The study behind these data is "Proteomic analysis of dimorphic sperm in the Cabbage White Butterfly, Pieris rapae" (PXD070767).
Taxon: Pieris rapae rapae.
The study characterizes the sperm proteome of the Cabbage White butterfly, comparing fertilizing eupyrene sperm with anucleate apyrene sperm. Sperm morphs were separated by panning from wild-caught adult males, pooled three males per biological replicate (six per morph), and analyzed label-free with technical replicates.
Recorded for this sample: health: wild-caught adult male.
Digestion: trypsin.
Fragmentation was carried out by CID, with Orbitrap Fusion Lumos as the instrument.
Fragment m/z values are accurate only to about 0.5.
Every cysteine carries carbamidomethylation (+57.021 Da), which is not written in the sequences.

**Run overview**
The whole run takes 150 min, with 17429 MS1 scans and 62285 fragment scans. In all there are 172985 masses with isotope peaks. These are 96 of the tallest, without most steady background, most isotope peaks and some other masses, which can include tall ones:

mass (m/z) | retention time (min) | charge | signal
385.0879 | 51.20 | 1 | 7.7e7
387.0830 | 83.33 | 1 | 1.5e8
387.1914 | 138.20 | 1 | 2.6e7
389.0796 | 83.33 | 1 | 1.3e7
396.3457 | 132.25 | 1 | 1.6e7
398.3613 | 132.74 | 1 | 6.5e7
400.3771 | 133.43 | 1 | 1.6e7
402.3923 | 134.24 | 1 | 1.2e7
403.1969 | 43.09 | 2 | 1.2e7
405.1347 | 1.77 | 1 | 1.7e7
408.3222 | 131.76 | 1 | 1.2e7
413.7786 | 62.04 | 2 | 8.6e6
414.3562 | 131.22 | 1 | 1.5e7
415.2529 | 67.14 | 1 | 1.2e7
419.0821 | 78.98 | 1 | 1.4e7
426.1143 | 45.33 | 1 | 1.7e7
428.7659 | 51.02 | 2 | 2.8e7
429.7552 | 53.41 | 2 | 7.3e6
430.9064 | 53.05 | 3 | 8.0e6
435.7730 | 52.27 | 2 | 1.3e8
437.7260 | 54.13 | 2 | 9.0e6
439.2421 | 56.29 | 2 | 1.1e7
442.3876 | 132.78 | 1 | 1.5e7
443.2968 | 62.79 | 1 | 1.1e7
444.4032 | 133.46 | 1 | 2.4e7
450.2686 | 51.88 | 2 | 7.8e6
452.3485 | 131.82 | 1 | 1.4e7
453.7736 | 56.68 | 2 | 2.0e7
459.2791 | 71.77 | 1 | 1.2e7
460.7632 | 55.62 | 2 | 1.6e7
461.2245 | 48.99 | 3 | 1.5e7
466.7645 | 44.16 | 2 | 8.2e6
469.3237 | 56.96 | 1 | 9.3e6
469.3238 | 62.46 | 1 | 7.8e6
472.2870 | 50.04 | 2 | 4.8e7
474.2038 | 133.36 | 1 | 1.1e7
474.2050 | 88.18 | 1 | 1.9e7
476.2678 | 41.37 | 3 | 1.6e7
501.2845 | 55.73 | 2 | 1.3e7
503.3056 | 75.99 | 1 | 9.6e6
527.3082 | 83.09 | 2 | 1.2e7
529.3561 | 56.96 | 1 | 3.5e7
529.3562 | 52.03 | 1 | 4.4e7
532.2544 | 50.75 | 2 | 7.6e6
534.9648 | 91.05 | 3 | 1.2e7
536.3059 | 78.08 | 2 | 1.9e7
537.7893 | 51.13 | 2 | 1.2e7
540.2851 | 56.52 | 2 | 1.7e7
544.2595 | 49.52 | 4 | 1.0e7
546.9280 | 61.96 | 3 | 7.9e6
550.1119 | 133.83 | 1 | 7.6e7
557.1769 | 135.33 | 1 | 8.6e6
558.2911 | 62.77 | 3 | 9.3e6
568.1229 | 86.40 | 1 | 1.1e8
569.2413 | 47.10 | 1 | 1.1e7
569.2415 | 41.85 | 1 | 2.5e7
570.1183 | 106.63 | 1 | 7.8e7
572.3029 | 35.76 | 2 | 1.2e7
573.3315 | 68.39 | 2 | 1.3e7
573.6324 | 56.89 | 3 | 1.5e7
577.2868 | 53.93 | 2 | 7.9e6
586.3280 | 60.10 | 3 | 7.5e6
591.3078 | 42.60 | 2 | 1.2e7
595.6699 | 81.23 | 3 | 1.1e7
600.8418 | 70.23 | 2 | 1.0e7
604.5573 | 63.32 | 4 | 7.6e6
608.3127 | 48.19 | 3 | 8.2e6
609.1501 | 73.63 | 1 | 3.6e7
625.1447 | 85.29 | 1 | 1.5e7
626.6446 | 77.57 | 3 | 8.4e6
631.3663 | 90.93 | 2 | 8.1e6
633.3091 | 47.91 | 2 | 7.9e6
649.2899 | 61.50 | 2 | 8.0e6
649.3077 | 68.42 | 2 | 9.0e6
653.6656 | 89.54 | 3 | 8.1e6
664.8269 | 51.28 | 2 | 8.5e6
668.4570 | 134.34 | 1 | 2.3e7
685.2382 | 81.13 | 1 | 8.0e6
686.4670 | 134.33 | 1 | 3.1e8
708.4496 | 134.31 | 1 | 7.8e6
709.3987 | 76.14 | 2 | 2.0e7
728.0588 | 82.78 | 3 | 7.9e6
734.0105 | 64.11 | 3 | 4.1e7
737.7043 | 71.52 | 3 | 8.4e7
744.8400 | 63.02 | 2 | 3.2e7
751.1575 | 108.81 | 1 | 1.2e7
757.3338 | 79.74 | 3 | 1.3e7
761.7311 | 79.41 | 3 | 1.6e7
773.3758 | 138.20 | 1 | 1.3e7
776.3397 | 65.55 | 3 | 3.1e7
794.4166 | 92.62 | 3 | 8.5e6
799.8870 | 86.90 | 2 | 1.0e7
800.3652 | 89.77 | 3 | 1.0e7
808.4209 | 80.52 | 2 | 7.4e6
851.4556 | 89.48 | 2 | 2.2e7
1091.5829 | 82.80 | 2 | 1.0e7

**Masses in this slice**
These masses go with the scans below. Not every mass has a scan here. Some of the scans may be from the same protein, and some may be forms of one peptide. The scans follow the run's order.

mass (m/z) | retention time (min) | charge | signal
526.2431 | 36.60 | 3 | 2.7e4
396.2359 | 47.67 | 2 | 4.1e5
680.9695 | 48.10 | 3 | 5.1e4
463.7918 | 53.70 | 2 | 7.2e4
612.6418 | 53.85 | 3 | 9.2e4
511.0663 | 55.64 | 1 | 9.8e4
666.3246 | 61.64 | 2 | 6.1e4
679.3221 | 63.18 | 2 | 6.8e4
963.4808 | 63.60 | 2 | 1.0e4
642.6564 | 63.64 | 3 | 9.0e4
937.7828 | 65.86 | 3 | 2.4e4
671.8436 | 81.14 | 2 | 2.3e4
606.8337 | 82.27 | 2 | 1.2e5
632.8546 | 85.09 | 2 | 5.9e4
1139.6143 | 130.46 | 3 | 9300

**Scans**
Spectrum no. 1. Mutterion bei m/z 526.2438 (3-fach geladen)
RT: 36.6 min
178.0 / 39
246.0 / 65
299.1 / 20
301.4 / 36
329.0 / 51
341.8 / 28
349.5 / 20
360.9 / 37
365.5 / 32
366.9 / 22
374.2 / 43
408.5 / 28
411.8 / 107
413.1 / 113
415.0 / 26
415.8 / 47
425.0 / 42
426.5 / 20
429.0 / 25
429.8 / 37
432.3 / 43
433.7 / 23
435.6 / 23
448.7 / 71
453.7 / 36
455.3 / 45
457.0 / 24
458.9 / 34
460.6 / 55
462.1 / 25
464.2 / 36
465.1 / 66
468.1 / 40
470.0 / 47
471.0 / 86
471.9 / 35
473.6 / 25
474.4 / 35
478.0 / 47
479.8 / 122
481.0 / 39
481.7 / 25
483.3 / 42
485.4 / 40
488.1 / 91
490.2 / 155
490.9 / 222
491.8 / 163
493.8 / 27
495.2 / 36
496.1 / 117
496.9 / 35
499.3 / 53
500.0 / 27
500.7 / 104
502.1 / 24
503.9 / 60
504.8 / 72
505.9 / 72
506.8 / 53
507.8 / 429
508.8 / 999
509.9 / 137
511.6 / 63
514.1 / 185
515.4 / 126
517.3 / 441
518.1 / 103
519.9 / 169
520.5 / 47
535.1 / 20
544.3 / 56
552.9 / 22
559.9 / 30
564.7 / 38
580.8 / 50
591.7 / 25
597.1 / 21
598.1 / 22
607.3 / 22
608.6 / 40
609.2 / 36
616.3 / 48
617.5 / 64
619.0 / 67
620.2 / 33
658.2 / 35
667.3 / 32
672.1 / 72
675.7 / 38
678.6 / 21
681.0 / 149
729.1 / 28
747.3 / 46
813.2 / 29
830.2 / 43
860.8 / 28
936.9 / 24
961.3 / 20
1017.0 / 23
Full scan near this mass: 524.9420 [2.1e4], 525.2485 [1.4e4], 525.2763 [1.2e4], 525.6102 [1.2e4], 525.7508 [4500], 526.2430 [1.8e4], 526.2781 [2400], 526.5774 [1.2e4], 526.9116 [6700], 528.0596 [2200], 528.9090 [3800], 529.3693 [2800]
Fragment matches: y4 at 490.2, y6 +QE at 747.3, y10+++ at 411.8, y11++ +Q at 681.0, y12+++ +T at 488.1, b5 at 616.3, b8++ +LTQ at 479.8
Match: DTQDRLTQEEDAR (near certain)
Source protein: Myosin heavy chain, muscle (PIBRA_LOCUS5448, A0A9P0TE23, Pieris brassicae)

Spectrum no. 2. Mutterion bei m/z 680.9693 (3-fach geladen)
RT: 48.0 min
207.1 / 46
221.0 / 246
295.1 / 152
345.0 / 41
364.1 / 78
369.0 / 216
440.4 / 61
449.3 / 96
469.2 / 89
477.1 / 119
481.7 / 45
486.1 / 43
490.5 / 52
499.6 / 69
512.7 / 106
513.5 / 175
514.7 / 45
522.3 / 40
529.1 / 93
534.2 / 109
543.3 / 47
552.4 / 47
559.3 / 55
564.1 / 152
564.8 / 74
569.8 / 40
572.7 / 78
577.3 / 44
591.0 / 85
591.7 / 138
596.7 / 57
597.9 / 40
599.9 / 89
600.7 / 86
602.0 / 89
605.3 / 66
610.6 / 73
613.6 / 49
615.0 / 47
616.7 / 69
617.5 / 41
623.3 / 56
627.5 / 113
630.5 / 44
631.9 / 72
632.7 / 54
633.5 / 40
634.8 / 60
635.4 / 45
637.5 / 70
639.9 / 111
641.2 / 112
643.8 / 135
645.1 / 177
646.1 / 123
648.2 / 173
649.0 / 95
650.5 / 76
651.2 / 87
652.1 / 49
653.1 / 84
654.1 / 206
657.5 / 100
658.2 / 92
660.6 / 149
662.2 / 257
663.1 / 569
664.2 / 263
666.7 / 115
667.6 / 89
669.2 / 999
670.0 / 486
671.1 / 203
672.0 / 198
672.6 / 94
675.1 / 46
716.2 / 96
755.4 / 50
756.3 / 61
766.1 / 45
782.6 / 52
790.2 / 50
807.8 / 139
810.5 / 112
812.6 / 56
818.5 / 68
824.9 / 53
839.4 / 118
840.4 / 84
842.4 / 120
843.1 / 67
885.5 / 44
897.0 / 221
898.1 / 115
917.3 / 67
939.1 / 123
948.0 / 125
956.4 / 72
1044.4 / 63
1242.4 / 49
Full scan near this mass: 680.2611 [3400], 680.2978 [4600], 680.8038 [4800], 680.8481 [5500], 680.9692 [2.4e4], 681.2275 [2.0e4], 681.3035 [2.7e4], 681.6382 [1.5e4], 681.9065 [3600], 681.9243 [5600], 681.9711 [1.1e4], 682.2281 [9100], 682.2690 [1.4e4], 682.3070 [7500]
Fragment matches: y3 +GCK at 364.1, y4 +I at 477.1, y5 +Y at 639.9, y6 +D at 755.4, y7 +S at 842.4, y9++ +SN at 522.3, y10++ +T at 572.7, y11++ +Y at 654.1, y15++ at 885.5, b8++ at 449.3, b9++ +T at 499.6, b10++ +S at 543.3, b12++ +NS at 643.8, b15++ +DYI at 839.4, b7-H2O at 716.2, b10-H2O++ at 534.2
Match: EAAHEPVYTSNSDYIGCK (near certain)
Source protein: Sulfhydryl oxidase (A0A220K8N7, Pieris rapae)

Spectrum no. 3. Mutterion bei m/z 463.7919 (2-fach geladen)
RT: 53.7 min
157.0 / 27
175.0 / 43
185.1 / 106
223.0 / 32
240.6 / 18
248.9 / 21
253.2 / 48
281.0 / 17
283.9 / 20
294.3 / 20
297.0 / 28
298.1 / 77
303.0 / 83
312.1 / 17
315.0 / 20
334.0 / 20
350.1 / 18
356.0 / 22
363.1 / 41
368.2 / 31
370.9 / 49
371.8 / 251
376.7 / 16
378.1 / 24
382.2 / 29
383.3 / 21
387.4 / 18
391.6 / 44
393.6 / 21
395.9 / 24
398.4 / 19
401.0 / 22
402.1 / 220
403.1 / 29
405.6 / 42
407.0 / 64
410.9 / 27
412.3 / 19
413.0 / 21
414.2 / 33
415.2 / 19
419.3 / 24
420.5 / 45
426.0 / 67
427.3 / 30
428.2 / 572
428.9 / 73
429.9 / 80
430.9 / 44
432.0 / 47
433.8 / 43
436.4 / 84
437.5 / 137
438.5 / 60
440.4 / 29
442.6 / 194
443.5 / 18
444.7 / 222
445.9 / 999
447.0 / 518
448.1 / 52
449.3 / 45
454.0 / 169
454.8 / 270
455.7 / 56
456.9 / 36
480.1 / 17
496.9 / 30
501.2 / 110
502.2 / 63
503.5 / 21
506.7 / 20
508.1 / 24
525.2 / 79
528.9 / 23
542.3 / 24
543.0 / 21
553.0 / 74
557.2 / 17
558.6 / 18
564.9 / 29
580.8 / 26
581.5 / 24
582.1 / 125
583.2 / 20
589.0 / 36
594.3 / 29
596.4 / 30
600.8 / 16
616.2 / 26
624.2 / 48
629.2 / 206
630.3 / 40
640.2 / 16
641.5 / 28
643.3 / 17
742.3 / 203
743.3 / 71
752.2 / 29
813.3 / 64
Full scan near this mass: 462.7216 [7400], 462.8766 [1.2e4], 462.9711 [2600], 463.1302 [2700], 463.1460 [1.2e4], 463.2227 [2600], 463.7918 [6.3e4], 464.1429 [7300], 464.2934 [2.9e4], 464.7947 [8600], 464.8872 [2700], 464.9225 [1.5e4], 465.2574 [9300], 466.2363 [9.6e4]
Fragment matches: y1 +R at 175.0, y2 +Q at 303.0, y3 +V at 402.1, y4 +V at 501.2, y5 +Q at 629.2, y6 +L at 742.3, y6++ at 371.8, b2 +IA at 185.1, b3 +L at 298.1, b5 +QV at 525.2, b6 +V at 624.2, b5-NH3 at 508.1, parent-H2O++ at 454.8, y3 isotope at 403.1, y5 isotope at 630.3, y6 isotope at 743.3
Match: IALQVVQR (near certain)
Source protein: Myosin heavy chain, muscle (PIBRA_LOCUS5448, A0A9P0TE23, Pieris brassicae)

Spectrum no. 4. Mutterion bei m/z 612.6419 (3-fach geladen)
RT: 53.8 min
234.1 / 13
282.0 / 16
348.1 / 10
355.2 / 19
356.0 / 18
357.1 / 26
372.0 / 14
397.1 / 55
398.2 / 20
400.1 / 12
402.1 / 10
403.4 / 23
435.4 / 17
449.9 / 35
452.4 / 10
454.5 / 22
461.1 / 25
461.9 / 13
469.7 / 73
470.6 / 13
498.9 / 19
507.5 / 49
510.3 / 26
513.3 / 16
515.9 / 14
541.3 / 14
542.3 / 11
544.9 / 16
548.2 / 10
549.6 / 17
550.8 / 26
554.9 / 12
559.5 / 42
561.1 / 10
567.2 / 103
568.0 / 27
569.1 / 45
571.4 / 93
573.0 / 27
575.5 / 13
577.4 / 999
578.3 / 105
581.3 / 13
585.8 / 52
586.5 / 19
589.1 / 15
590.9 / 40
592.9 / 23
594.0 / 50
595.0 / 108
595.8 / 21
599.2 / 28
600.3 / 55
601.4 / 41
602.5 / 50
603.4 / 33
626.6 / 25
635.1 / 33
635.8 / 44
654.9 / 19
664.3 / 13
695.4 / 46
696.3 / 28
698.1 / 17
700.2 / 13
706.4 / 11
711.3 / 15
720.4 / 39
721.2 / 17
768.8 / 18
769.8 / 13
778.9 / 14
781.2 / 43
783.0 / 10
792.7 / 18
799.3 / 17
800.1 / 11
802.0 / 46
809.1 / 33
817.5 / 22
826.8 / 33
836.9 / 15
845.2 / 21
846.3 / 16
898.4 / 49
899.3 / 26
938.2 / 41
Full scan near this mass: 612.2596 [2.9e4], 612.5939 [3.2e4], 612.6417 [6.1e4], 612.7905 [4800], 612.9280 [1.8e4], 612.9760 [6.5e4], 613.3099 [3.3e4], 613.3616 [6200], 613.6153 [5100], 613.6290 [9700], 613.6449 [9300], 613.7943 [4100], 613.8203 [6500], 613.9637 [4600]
Fragment matches: y3 +YSK at 397.1, y5 +GL at 567.2, y6 +Q at 695.4, y8 +DQ at 938.2, y8++ at 469.7, b5 at 569.1, b8 +DDV at 898.4, b10++ +DQ at 571.4, b13++ +QGL at 720.4, b14++ +Y at 802.0, y3 isotope at 398.2, y5 isotope at 568.0, b8 isotope at 899.3
Match: AILRDDDVDQQGLYSK (near certain)
Source protein: Sulfhydryl oxidase (A0A220K8N7, Pieris rapae)

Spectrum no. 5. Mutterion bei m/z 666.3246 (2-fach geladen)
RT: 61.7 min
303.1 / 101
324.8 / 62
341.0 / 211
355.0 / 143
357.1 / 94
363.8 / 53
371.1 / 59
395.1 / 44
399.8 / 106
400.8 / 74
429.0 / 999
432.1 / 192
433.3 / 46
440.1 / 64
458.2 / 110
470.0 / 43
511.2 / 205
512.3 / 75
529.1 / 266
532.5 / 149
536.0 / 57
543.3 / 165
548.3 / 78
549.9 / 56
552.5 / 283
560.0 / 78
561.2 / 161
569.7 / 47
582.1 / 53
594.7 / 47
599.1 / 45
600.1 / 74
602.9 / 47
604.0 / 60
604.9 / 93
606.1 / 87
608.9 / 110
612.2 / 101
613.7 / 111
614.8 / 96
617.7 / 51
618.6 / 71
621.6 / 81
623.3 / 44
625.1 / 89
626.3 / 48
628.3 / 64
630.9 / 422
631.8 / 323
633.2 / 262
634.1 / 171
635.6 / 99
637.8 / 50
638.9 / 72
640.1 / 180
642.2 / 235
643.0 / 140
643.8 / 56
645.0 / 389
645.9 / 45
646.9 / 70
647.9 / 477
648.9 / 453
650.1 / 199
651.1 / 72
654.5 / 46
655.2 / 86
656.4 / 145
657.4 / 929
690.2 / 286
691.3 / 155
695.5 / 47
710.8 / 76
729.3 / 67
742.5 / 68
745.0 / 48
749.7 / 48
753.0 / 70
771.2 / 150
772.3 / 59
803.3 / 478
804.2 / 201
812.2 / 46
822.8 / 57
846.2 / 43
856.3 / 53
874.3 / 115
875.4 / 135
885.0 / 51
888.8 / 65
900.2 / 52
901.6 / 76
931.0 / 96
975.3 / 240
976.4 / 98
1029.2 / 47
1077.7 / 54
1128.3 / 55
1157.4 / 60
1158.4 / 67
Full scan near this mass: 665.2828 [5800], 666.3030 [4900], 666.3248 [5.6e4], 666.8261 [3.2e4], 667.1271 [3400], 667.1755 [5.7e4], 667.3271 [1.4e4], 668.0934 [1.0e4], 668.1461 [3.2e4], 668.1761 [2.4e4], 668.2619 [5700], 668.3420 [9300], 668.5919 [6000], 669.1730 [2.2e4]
Fragment matches: y2 +QR at 303.1, y3 +E at 432.1, y4 +E at 561.2, y5 +E at 690.2, y6 +L at 803.3, y7 +A at 874.3, y8 +T at 975.3, y10++ +LQ at 608.9, b3 +DLQ at 357.1, b4 +T at 458.2, b5 +A at 529.1, b6 +L at 642.2, b7 +E at 771.2, b10 +EEQ at 1157.4, y7-H2O at 856.3, b4-H2O at 440.1, b5-H2O at 511.2, b6-NH3 at 625.1, parent-H2O++ at 657.4, y3 isotope at 433.3, b6-NH3 isotope at 626.3, y5 isotope at 691.3, b7 isotope at 772.3, y6 isotope at 804.2, y8 isotope at 976.4
Match: DLQTALEEEQR (near certain)
Source protein: Myosin heavy chain, muscle (PIBRA_LOCUS5448, A0A9P0TE23, Pieris brassicae)

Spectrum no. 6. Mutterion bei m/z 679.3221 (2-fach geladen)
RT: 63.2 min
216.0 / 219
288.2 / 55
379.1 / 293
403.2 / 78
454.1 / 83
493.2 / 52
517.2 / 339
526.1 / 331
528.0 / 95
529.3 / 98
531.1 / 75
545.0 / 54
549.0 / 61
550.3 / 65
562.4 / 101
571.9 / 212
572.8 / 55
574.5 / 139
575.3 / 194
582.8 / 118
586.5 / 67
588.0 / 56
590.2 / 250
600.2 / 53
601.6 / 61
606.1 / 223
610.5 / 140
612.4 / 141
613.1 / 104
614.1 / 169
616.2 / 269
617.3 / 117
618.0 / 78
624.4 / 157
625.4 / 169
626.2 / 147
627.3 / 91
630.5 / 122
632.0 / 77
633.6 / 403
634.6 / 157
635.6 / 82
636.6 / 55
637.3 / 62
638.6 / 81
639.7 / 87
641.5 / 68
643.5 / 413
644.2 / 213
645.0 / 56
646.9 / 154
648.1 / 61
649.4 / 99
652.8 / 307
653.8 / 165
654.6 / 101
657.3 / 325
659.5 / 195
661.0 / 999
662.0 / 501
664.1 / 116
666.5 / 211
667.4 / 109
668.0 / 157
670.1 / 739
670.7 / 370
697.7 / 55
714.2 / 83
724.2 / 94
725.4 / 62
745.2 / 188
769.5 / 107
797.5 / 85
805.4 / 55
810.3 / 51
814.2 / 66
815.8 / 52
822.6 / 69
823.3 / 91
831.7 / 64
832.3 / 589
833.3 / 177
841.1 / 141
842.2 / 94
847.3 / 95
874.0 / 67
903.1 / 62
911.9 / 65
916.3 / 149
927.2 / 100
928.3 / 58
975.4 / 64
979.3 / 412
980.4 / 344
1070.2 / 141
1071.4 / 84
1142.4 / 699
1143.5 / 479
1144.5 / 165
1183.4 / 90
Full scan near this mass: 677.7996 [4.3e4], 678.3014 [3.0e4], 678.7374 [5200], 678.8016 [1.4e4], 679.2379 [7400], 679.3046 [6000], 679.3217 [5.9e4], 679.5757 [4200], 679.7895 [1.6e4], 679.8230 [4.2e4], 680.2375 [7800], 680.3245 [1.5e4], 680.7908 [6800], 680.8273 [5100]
Fragment matches: y2 +LR at 288.2, y3 +D at 403.2, y4 +N at 517.2, y5 +V at 616.2, y6 +E at 745.2, y7 +S at 832.3, y8 +F at 979.3, y9 +Y at 1142.4, y9++ at 571.9, b2 +SQ at 216.0, b3 +Y at 379.1, b4 +F at 526.1, b7 +SEV at 841.1, b9 +ND at 1070.2, b10 +L at 1183.4, b6-H2O at 724.2, b7-H2O at 823.3, a6 at 714.2, parent-H2O++ at 670.1, y5 isotope at 617.3, y7 isotope at 833.3, b7 isotope at 842.2, b9 isotope at 1071.4, y9 isotope at 1143.5
Match: SQYFSEVNDLR (near certain)
Source protein: Myosin heavy chain, muscle (PIBRA_LOCUS5448, A0A9P0TE23, Pieris brassicae)

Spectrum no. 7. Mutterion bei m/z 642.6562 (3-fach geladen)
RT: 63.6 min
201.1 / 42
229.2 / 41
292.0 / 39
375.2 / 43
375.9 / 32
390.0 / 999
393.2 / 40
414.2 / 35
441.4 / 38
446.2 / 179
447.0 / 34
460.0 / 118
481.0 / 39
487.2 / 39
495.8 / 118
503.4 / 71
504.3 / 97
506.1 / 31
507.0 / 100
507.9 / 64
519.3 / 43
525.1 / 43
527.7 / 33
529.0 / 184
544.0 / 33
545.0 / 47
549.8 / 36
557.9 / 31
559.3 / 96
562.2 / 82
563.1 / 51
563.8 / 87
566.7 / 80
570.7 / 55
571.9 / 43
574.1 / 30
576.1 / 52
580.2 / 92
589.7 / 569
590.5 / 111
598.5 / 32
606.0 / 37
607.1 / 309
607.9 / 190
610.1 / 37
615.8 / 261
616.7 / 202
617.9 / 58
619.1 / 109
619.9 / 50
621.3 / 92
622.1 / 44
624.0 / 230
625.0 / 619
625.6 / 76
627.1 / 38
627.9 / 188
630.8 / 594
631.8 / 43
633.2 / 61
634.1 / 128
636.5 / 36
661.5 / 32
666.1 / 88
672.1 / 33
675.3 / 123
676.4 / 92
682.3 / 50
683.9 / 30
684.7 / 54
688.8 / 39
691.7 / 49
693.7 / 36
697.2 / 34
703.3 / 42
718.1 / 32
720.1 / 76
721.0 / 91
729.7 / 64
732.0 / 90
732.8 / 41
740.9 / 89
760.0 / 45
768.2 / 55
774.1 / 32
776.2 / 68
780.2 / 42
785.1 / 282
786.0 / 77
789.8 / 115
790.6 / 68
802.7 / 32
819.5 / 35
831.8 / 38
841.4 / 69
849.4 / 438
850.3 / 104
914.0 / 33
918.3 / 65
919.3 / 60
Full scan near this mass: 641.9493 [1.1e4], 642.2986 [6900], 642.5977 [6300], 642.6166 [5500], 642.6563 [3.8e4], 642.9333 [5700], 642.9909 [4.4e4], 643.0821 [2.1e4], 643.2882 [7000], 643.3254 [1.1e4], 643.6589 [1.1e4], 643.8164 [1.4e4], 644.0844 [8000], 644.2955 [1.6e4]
Fragment matches: y3 +SLR at 375.2, y4 +A at 446.2, y5 +L at 559.3, y9++ at 507.0, y11++ +IQ at 627.9, y15++ at 849.4, y15+++ at 566.7, b2 +DL at 229.2, b4 +EE at 487.2, b11++ at 634.1, b13++ +TL at 740.9, b11-H2O++ at 625.0, b12-H2O++ at 675.3, b13-H2O++ at 732.0, y14++ or b7 at 785.1, y4 isotope at 447.0
Match: DLEEANIQHESTLASLR (near certain)
Source protein: Myosin heavy chain, muscle (PIBRA_LOCUS5448, A0A9P0TE23, Pieris brassicae)

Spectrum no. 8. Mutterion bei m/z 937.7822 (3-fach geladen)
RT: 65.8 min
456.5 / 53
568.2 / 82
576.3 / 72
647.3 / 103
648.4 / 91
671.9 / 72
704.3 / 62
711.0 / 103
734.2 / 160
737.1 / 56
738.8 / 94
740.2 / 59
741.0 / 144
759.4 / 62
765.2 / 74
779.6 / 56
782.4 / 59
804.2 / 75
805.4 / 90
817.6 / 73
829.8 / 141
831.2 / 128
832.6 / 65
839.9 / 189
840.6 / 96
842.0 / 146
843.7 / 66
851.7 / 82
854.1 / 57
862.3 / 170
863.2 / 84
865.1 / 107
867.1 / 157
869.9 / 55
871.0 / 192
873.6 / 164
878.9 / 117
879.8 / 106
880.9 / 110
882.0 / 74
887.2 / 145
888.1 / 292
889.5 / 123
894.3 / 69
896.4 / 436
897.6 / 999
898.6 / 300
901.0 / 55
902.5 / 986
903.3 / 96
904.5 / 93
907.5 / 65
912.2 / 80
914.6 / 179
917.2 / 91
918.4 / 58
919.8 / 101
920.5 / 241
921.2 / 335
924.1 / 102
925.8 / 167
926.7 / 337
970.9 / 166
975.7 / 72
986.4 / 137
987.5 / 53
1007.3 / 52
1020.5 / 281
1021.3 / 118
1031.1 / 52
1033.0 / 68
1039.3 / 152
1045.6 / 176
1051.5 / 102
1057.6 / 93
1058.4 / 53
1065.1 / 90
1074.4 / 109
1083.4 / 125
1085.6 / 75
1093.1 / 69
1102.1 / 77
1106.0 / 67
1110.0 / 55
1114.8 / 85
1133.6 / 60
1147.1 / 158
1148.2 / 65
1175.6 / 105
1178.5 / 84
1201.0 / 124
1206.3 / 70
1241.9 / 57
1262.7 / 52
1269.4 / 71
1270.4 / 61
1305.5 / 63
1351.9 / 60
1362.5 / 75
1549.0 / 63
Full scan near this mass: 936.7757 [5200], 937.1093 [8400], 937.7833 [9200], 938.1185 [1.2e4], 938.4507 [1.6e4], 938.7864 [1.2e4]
Fragment matches: y6 at 576.3, y7 +A at 647.3, y8 +S at 734.2, y9 +Q at 862.3, y11 +SA at 1020.5, y12 +L at 1133.6, y14 +ND at 1362.5, y15++ +L at 738.8, y17++ +EQ at 867.1, y19++ +AH at 970.9, y23++ at 1178.5, y24++ +Q at 1241.9, b14++ at 782.4, b15++ +D at 839.9, b16++ +L at 896.4, b19++ +SAQ at 1039.3, b20++ +S at 1083.4, b16-H2O++ at 887.2, y9 isotope at 863.2
Match: QAEQELGDAHEQLNDLSAQSASLSAAK (near certain)
Source protein: Myosin heavy chain, muscle (PIBRA_LOCUS5448, A0A9P0TE23, Pieris brassicae)

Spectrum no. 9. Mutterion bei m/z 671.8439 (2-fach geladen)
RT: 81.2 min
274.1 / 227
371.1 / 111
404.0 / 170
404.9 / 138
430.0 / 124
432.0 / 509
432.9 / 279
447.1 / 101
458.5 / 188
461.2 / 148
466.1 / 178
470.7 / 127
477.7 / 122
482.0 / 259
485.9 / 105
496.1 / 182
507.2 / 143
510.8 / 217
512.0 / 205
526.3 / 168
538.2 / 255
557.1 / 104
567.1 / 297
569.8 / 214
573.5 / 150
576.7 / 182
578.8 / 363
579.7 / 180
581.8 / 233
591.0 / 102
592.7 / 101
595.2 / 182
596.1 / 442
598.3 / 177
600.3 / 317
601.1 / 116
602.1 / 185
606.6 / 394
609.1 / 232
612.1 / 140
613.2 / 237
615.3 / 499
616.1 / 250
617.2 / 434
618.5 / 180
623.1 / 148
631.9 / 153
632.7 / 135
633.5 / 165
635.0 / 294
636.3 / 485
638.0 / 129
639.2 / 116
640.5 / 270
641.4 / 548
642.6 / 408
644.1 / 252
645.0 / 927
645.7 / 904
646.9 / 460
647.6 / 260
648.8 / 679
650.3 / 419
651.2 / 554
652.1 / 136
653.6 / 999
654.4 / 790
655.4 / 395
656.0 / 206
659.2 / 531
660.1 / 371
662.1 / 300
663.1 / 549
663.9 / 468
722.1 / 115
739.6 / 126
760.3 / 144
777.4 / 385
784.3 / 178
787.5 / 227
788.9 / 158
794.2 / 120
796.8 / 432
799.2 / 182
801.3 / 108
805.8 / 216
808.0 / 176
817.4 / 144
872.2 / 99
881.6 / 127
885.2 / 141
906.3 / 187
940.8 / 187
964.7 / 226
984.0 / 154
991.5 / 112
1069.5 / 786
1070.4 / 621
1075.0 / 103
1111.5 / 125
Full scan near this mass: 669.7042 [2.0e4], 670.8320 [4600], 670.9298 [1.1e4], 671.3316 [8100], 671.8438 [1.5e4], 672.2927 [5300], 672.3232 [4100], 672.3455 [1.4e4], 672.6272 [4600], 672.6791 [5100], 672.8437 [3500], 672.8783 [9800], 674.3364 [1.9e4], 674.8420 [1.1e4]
Fragment matches: y9 at 1069.5, y10++ +C at 615.3, b2 +LC at 274.1, b5 +YGD at 609.1, b9 at 1111.5, a4 at 466.1, parent-H2O++ at 663.1, y9 isotope at 1070.4
Match: LCYGDLYIIGR (very likely)
Source protein: MICOS complex subunit (PIBRA_LOCUS14507, A0A9P0XJQ8, Pieris brassicae)

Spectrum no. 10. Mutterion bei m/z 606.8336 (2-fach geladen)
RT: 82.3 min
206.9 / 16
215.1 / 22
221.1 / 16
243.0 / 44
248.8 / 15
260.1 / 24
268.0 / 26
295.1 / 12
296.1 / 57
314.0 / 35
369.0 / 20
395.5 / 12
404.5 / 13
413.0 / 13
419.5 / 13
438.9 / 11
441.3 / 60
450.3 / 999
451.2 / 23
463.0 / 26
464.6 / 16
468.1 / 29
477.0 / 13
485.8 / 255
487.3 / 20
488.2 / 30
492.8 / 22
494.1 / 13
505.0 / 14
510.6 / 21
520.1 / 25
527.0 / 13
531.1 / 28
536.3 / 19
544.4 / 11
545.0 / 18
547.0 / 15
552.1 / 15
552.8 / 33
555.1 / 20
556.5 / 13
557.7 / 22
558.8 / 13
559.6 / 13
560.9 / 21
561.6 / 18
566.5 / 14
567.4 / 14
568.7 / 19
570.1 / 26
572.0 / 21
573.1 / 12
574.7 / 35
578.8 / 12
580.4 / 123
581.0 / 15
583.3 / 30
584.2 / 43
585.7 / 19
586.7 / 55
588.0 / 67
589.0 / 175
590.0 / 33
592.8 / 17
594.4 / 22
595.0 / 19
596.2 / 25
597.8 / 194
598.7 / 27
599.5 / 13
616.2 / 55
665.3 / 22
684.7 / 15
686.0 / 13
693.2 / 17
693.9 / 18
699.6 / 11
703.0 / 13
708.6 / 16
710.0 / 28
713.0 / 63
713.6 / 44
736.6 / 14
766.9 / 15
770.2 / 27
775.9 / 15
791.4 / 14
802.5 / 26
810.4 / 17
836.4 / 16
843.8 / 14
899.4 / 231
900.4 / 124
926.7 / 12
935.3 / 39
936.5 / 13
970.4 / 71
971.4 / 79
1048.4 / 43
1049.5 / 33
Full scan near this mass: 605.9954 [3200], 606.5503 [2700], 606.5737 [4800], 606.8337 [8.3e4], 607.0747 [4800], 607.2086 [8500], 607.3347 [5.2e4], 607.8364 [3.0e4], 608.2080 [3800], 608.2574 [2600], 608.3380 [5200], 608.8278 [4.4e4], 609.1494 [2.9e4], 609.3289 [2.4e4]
Fragment matches: y2 +IK at 260.1, y5 +ENI at 616.2, y7 +PW at 899.4, y7++ at 450.3, y8 +A at 970.4, y8++ at 485.8, b2 +EI at 243.0, b3 +A at 314.0, b3-H2O at 296.1, b8-H2O at 935.3, b9-H2O at 1048.4, a2 at 215.1, parent-H2O++ at 597.8, y7 isotope at 900.4, b8-H2O isotope at 936.5
Match: EIAPWENIIK (near certain)
Source protein: Sulfhydryl oxidase (A0A220K8N7, Pieris rapae)

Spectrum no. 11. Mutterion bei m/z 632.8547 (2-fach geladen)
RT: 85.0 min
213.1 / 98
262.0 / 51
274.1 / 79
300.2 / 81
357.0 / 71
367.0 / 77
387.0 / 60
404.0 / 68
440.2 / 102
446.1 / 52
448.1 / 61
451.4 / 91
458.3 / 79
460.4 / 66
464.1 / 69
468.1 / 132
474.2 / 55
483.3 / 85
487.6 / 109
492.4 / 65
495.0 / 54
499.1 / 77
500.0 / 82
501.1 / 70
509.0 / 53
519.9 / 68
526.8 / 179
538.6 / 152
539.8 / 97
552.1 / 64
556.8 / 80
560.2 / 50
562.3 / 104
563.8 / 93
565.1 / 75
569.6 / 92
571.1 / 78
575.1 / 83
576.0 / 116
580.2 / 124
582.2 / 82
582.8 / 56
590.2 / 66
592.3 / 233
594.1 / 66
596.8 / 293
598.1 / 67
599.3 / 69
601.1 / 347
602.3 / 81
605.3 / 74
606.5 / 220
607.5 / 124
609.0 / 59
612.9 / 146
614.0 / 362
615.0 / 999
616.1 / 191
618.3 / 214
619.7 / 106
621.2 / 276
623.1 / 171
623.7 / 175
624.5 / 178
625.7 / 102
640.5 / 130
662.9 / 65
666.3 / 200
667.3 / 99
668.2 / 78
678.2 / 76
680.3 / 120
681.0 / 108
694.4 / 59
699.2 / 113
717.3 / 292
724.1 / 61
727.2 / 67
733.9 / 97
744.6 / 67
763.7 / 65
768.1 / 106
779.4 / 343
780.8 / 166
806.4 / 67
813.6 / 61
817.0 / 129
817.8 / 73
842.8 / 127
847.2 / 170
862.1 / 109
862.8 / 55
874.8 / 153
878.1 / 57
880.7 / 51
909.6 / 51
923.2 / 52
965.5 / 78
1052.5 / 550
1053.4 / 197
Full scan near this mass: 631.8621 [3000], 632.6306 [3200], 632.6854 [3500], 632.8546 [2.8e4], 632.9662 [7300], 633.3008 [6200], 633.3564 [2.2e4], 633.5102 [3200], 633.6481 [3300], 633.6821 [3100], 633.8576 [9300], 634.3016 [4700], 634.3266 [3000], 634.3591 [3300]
Fragment matches: y3 +YIR at 451.4, y5 +QS at 666.3, y6 +L at 779.4, y7 +W at 965.5, y7++ at 483.3, y8 +S at 1052.5, y8++ at 526.8, b2 +IV at 213.1, b3 +S at 300.2, b5 +WL at 599.3, b4-H2O at 468.1, a4 at 458.3, parent-H2O++ at 623.7, y5 isotope at 667.3, y8 isotope at 1053.4
Match: IVSWLQSYIR (near certain)
Source protein: Myosin heavy chain, muscle (PIBRA_LOCUS5448, A0A9P0TE23, Pieris brassicae)

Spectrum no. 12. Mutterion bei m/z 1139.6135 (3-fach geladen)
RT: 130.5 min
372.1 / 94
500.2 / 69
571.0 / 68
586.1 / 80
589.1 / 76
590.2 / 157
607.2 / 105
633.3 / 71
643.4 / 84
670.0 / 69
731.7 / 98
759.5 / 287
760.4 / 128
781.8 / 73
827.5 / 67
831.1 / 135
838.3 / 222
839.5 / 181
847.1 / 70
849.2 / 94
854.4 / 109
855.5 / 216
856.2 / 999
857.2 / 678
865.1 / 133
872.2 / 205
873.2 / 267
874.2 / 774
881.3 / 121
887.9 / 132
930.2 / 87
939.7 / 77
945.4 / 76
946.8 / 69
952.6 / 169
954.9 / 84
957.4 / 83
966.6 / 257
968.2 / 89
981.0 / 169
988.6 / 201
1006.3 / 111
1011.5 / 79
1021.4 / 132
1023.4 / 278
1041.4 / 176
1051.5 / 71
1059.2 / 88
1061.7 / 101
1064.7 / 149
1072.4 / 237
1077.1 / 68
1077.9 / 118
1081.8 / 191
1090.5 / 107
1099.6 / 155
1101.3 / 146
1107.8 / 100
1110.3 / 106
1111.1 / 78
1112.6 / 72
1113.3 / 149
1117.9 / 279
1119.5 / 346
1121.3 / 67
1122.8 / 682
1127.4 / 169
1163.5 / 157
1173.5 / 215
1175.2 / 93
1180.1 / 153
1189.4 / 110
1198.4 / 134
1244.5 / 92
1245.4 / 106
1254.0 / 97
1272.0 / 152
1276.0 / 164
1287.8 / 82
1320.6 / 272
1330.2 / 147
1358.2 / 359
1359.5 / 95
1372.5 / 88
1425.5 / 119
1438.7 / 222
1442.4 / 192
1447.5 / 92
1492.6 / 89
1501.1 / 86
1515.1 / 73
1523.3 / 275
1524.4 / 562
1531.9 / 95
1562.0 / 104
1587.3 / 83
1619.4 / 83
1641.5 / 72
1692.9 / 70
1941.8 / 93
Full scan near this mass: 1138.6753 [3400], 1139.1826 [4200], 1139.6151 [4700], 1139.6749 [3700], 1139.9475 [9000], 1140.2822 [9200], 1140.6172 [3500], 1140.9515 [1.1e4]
Fragment matches: y6 at 607.2, y8 +LE at 849.2, y11 +NPI at 1173.5, y12 +A at 1244.5, y13 +Q at 1372.5, y28++ at 1523.3, b5 at 372.1, b11 at 1021.4, b14 +IGE at 1320.6, b16++ +LE at 781.8, b19++ +QQL at 966.6, b20++ +L at 1023.4, b22++ +QA at 1122.8, y9-NH3 at 945.4
Match: GSGAVPTPQLIIGELEQQLLQANPILEAFGNAK (very likely)
Source protein: Myosin heavy chain, non-muscle (PIBRA_LOCUS2509, A0A9P0T8W9, Pieris brassicae)

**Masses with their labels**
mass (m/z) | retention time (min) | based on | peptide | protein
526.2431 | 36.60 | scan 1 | DTQDRLTQEEDAR | Myosin heavy chain, muscle (A0A9P0TE23)
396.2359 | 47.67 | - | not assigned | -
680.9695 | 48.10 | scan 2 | EAAHEPVYTSNSDYIGCK | Sulfhydryl oxidase (A0A220K8N7)
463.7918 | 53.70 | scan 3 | IALQVVQR | Myosin heavy chain, muscle (A0A9P0TE23)
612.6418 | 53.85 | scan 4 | AILRDDDVDQQGLYSK | Sulfhydryl oxidase (A0A220K8N7)
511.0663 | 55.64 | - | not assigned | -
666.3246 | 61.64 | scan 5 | DLQTALEEEQR | Myosin heavy chain, muscle (A0A9P0TE23)
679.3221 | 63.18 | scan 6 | SQYFSEVNDLR | Myosin heavy chain, muscle (A0A9P0TE23)
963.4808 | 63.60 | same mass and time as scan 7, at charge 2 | DLEEANIQHESTLASLR | Myosin heavy chain, muscle (A0A9P0TE23)
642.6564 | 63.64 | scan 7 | DLEEANIQHESTLASLR | Myosin heavy chain, muscle (A0A9P0TE23)
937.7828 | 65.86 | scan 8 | QAEQELGDAHEQLNDLSAQSASLSAAK | Myosin heavy chain, muscle (A0A9P0TE23)
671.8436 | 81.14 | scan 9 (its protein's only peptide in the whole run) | LCYGDLYIIGR | MICOS complex subunit (A0A9P0XJQ8) (rests on one peptide)
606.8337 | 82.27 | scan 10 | EIAPWENIIK | Sulfhydryl oxidase (A0A220K8N7)
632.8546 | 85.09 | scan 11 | IVSWLQSYIR | Myosin heavy chain, muscle (A0A9P0TE23)
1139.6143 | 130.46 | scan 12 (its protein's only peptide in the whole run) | GSGAVPTPQLIIGELEQQLLQANPILEAFGNAK | Myosin heavy chain, non-muscle (A0A9P0T8W9) (rests on one peptide)

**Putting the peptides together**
- Scans 1, 3, 5, 6, 7, 8 and 11: 7 peptides of Myosin heavy chain, muscle (PIBRA_LOCUS5448, A0A9P0TE23, Pieris brassicae). These scans cover residues 908-917, 933-940, 1045-1057, 1301-1317, 1346-1356, 1776-1786 and 1825-1851 of its 2085 residues.
- Scans 2, 4 and 10: 3 peptides of Sulfhydryl oxidase (A0A220K8N7, Pieris rapae). These scans cover residues 21-36, 84-93 and 381-398 of its 596 residues.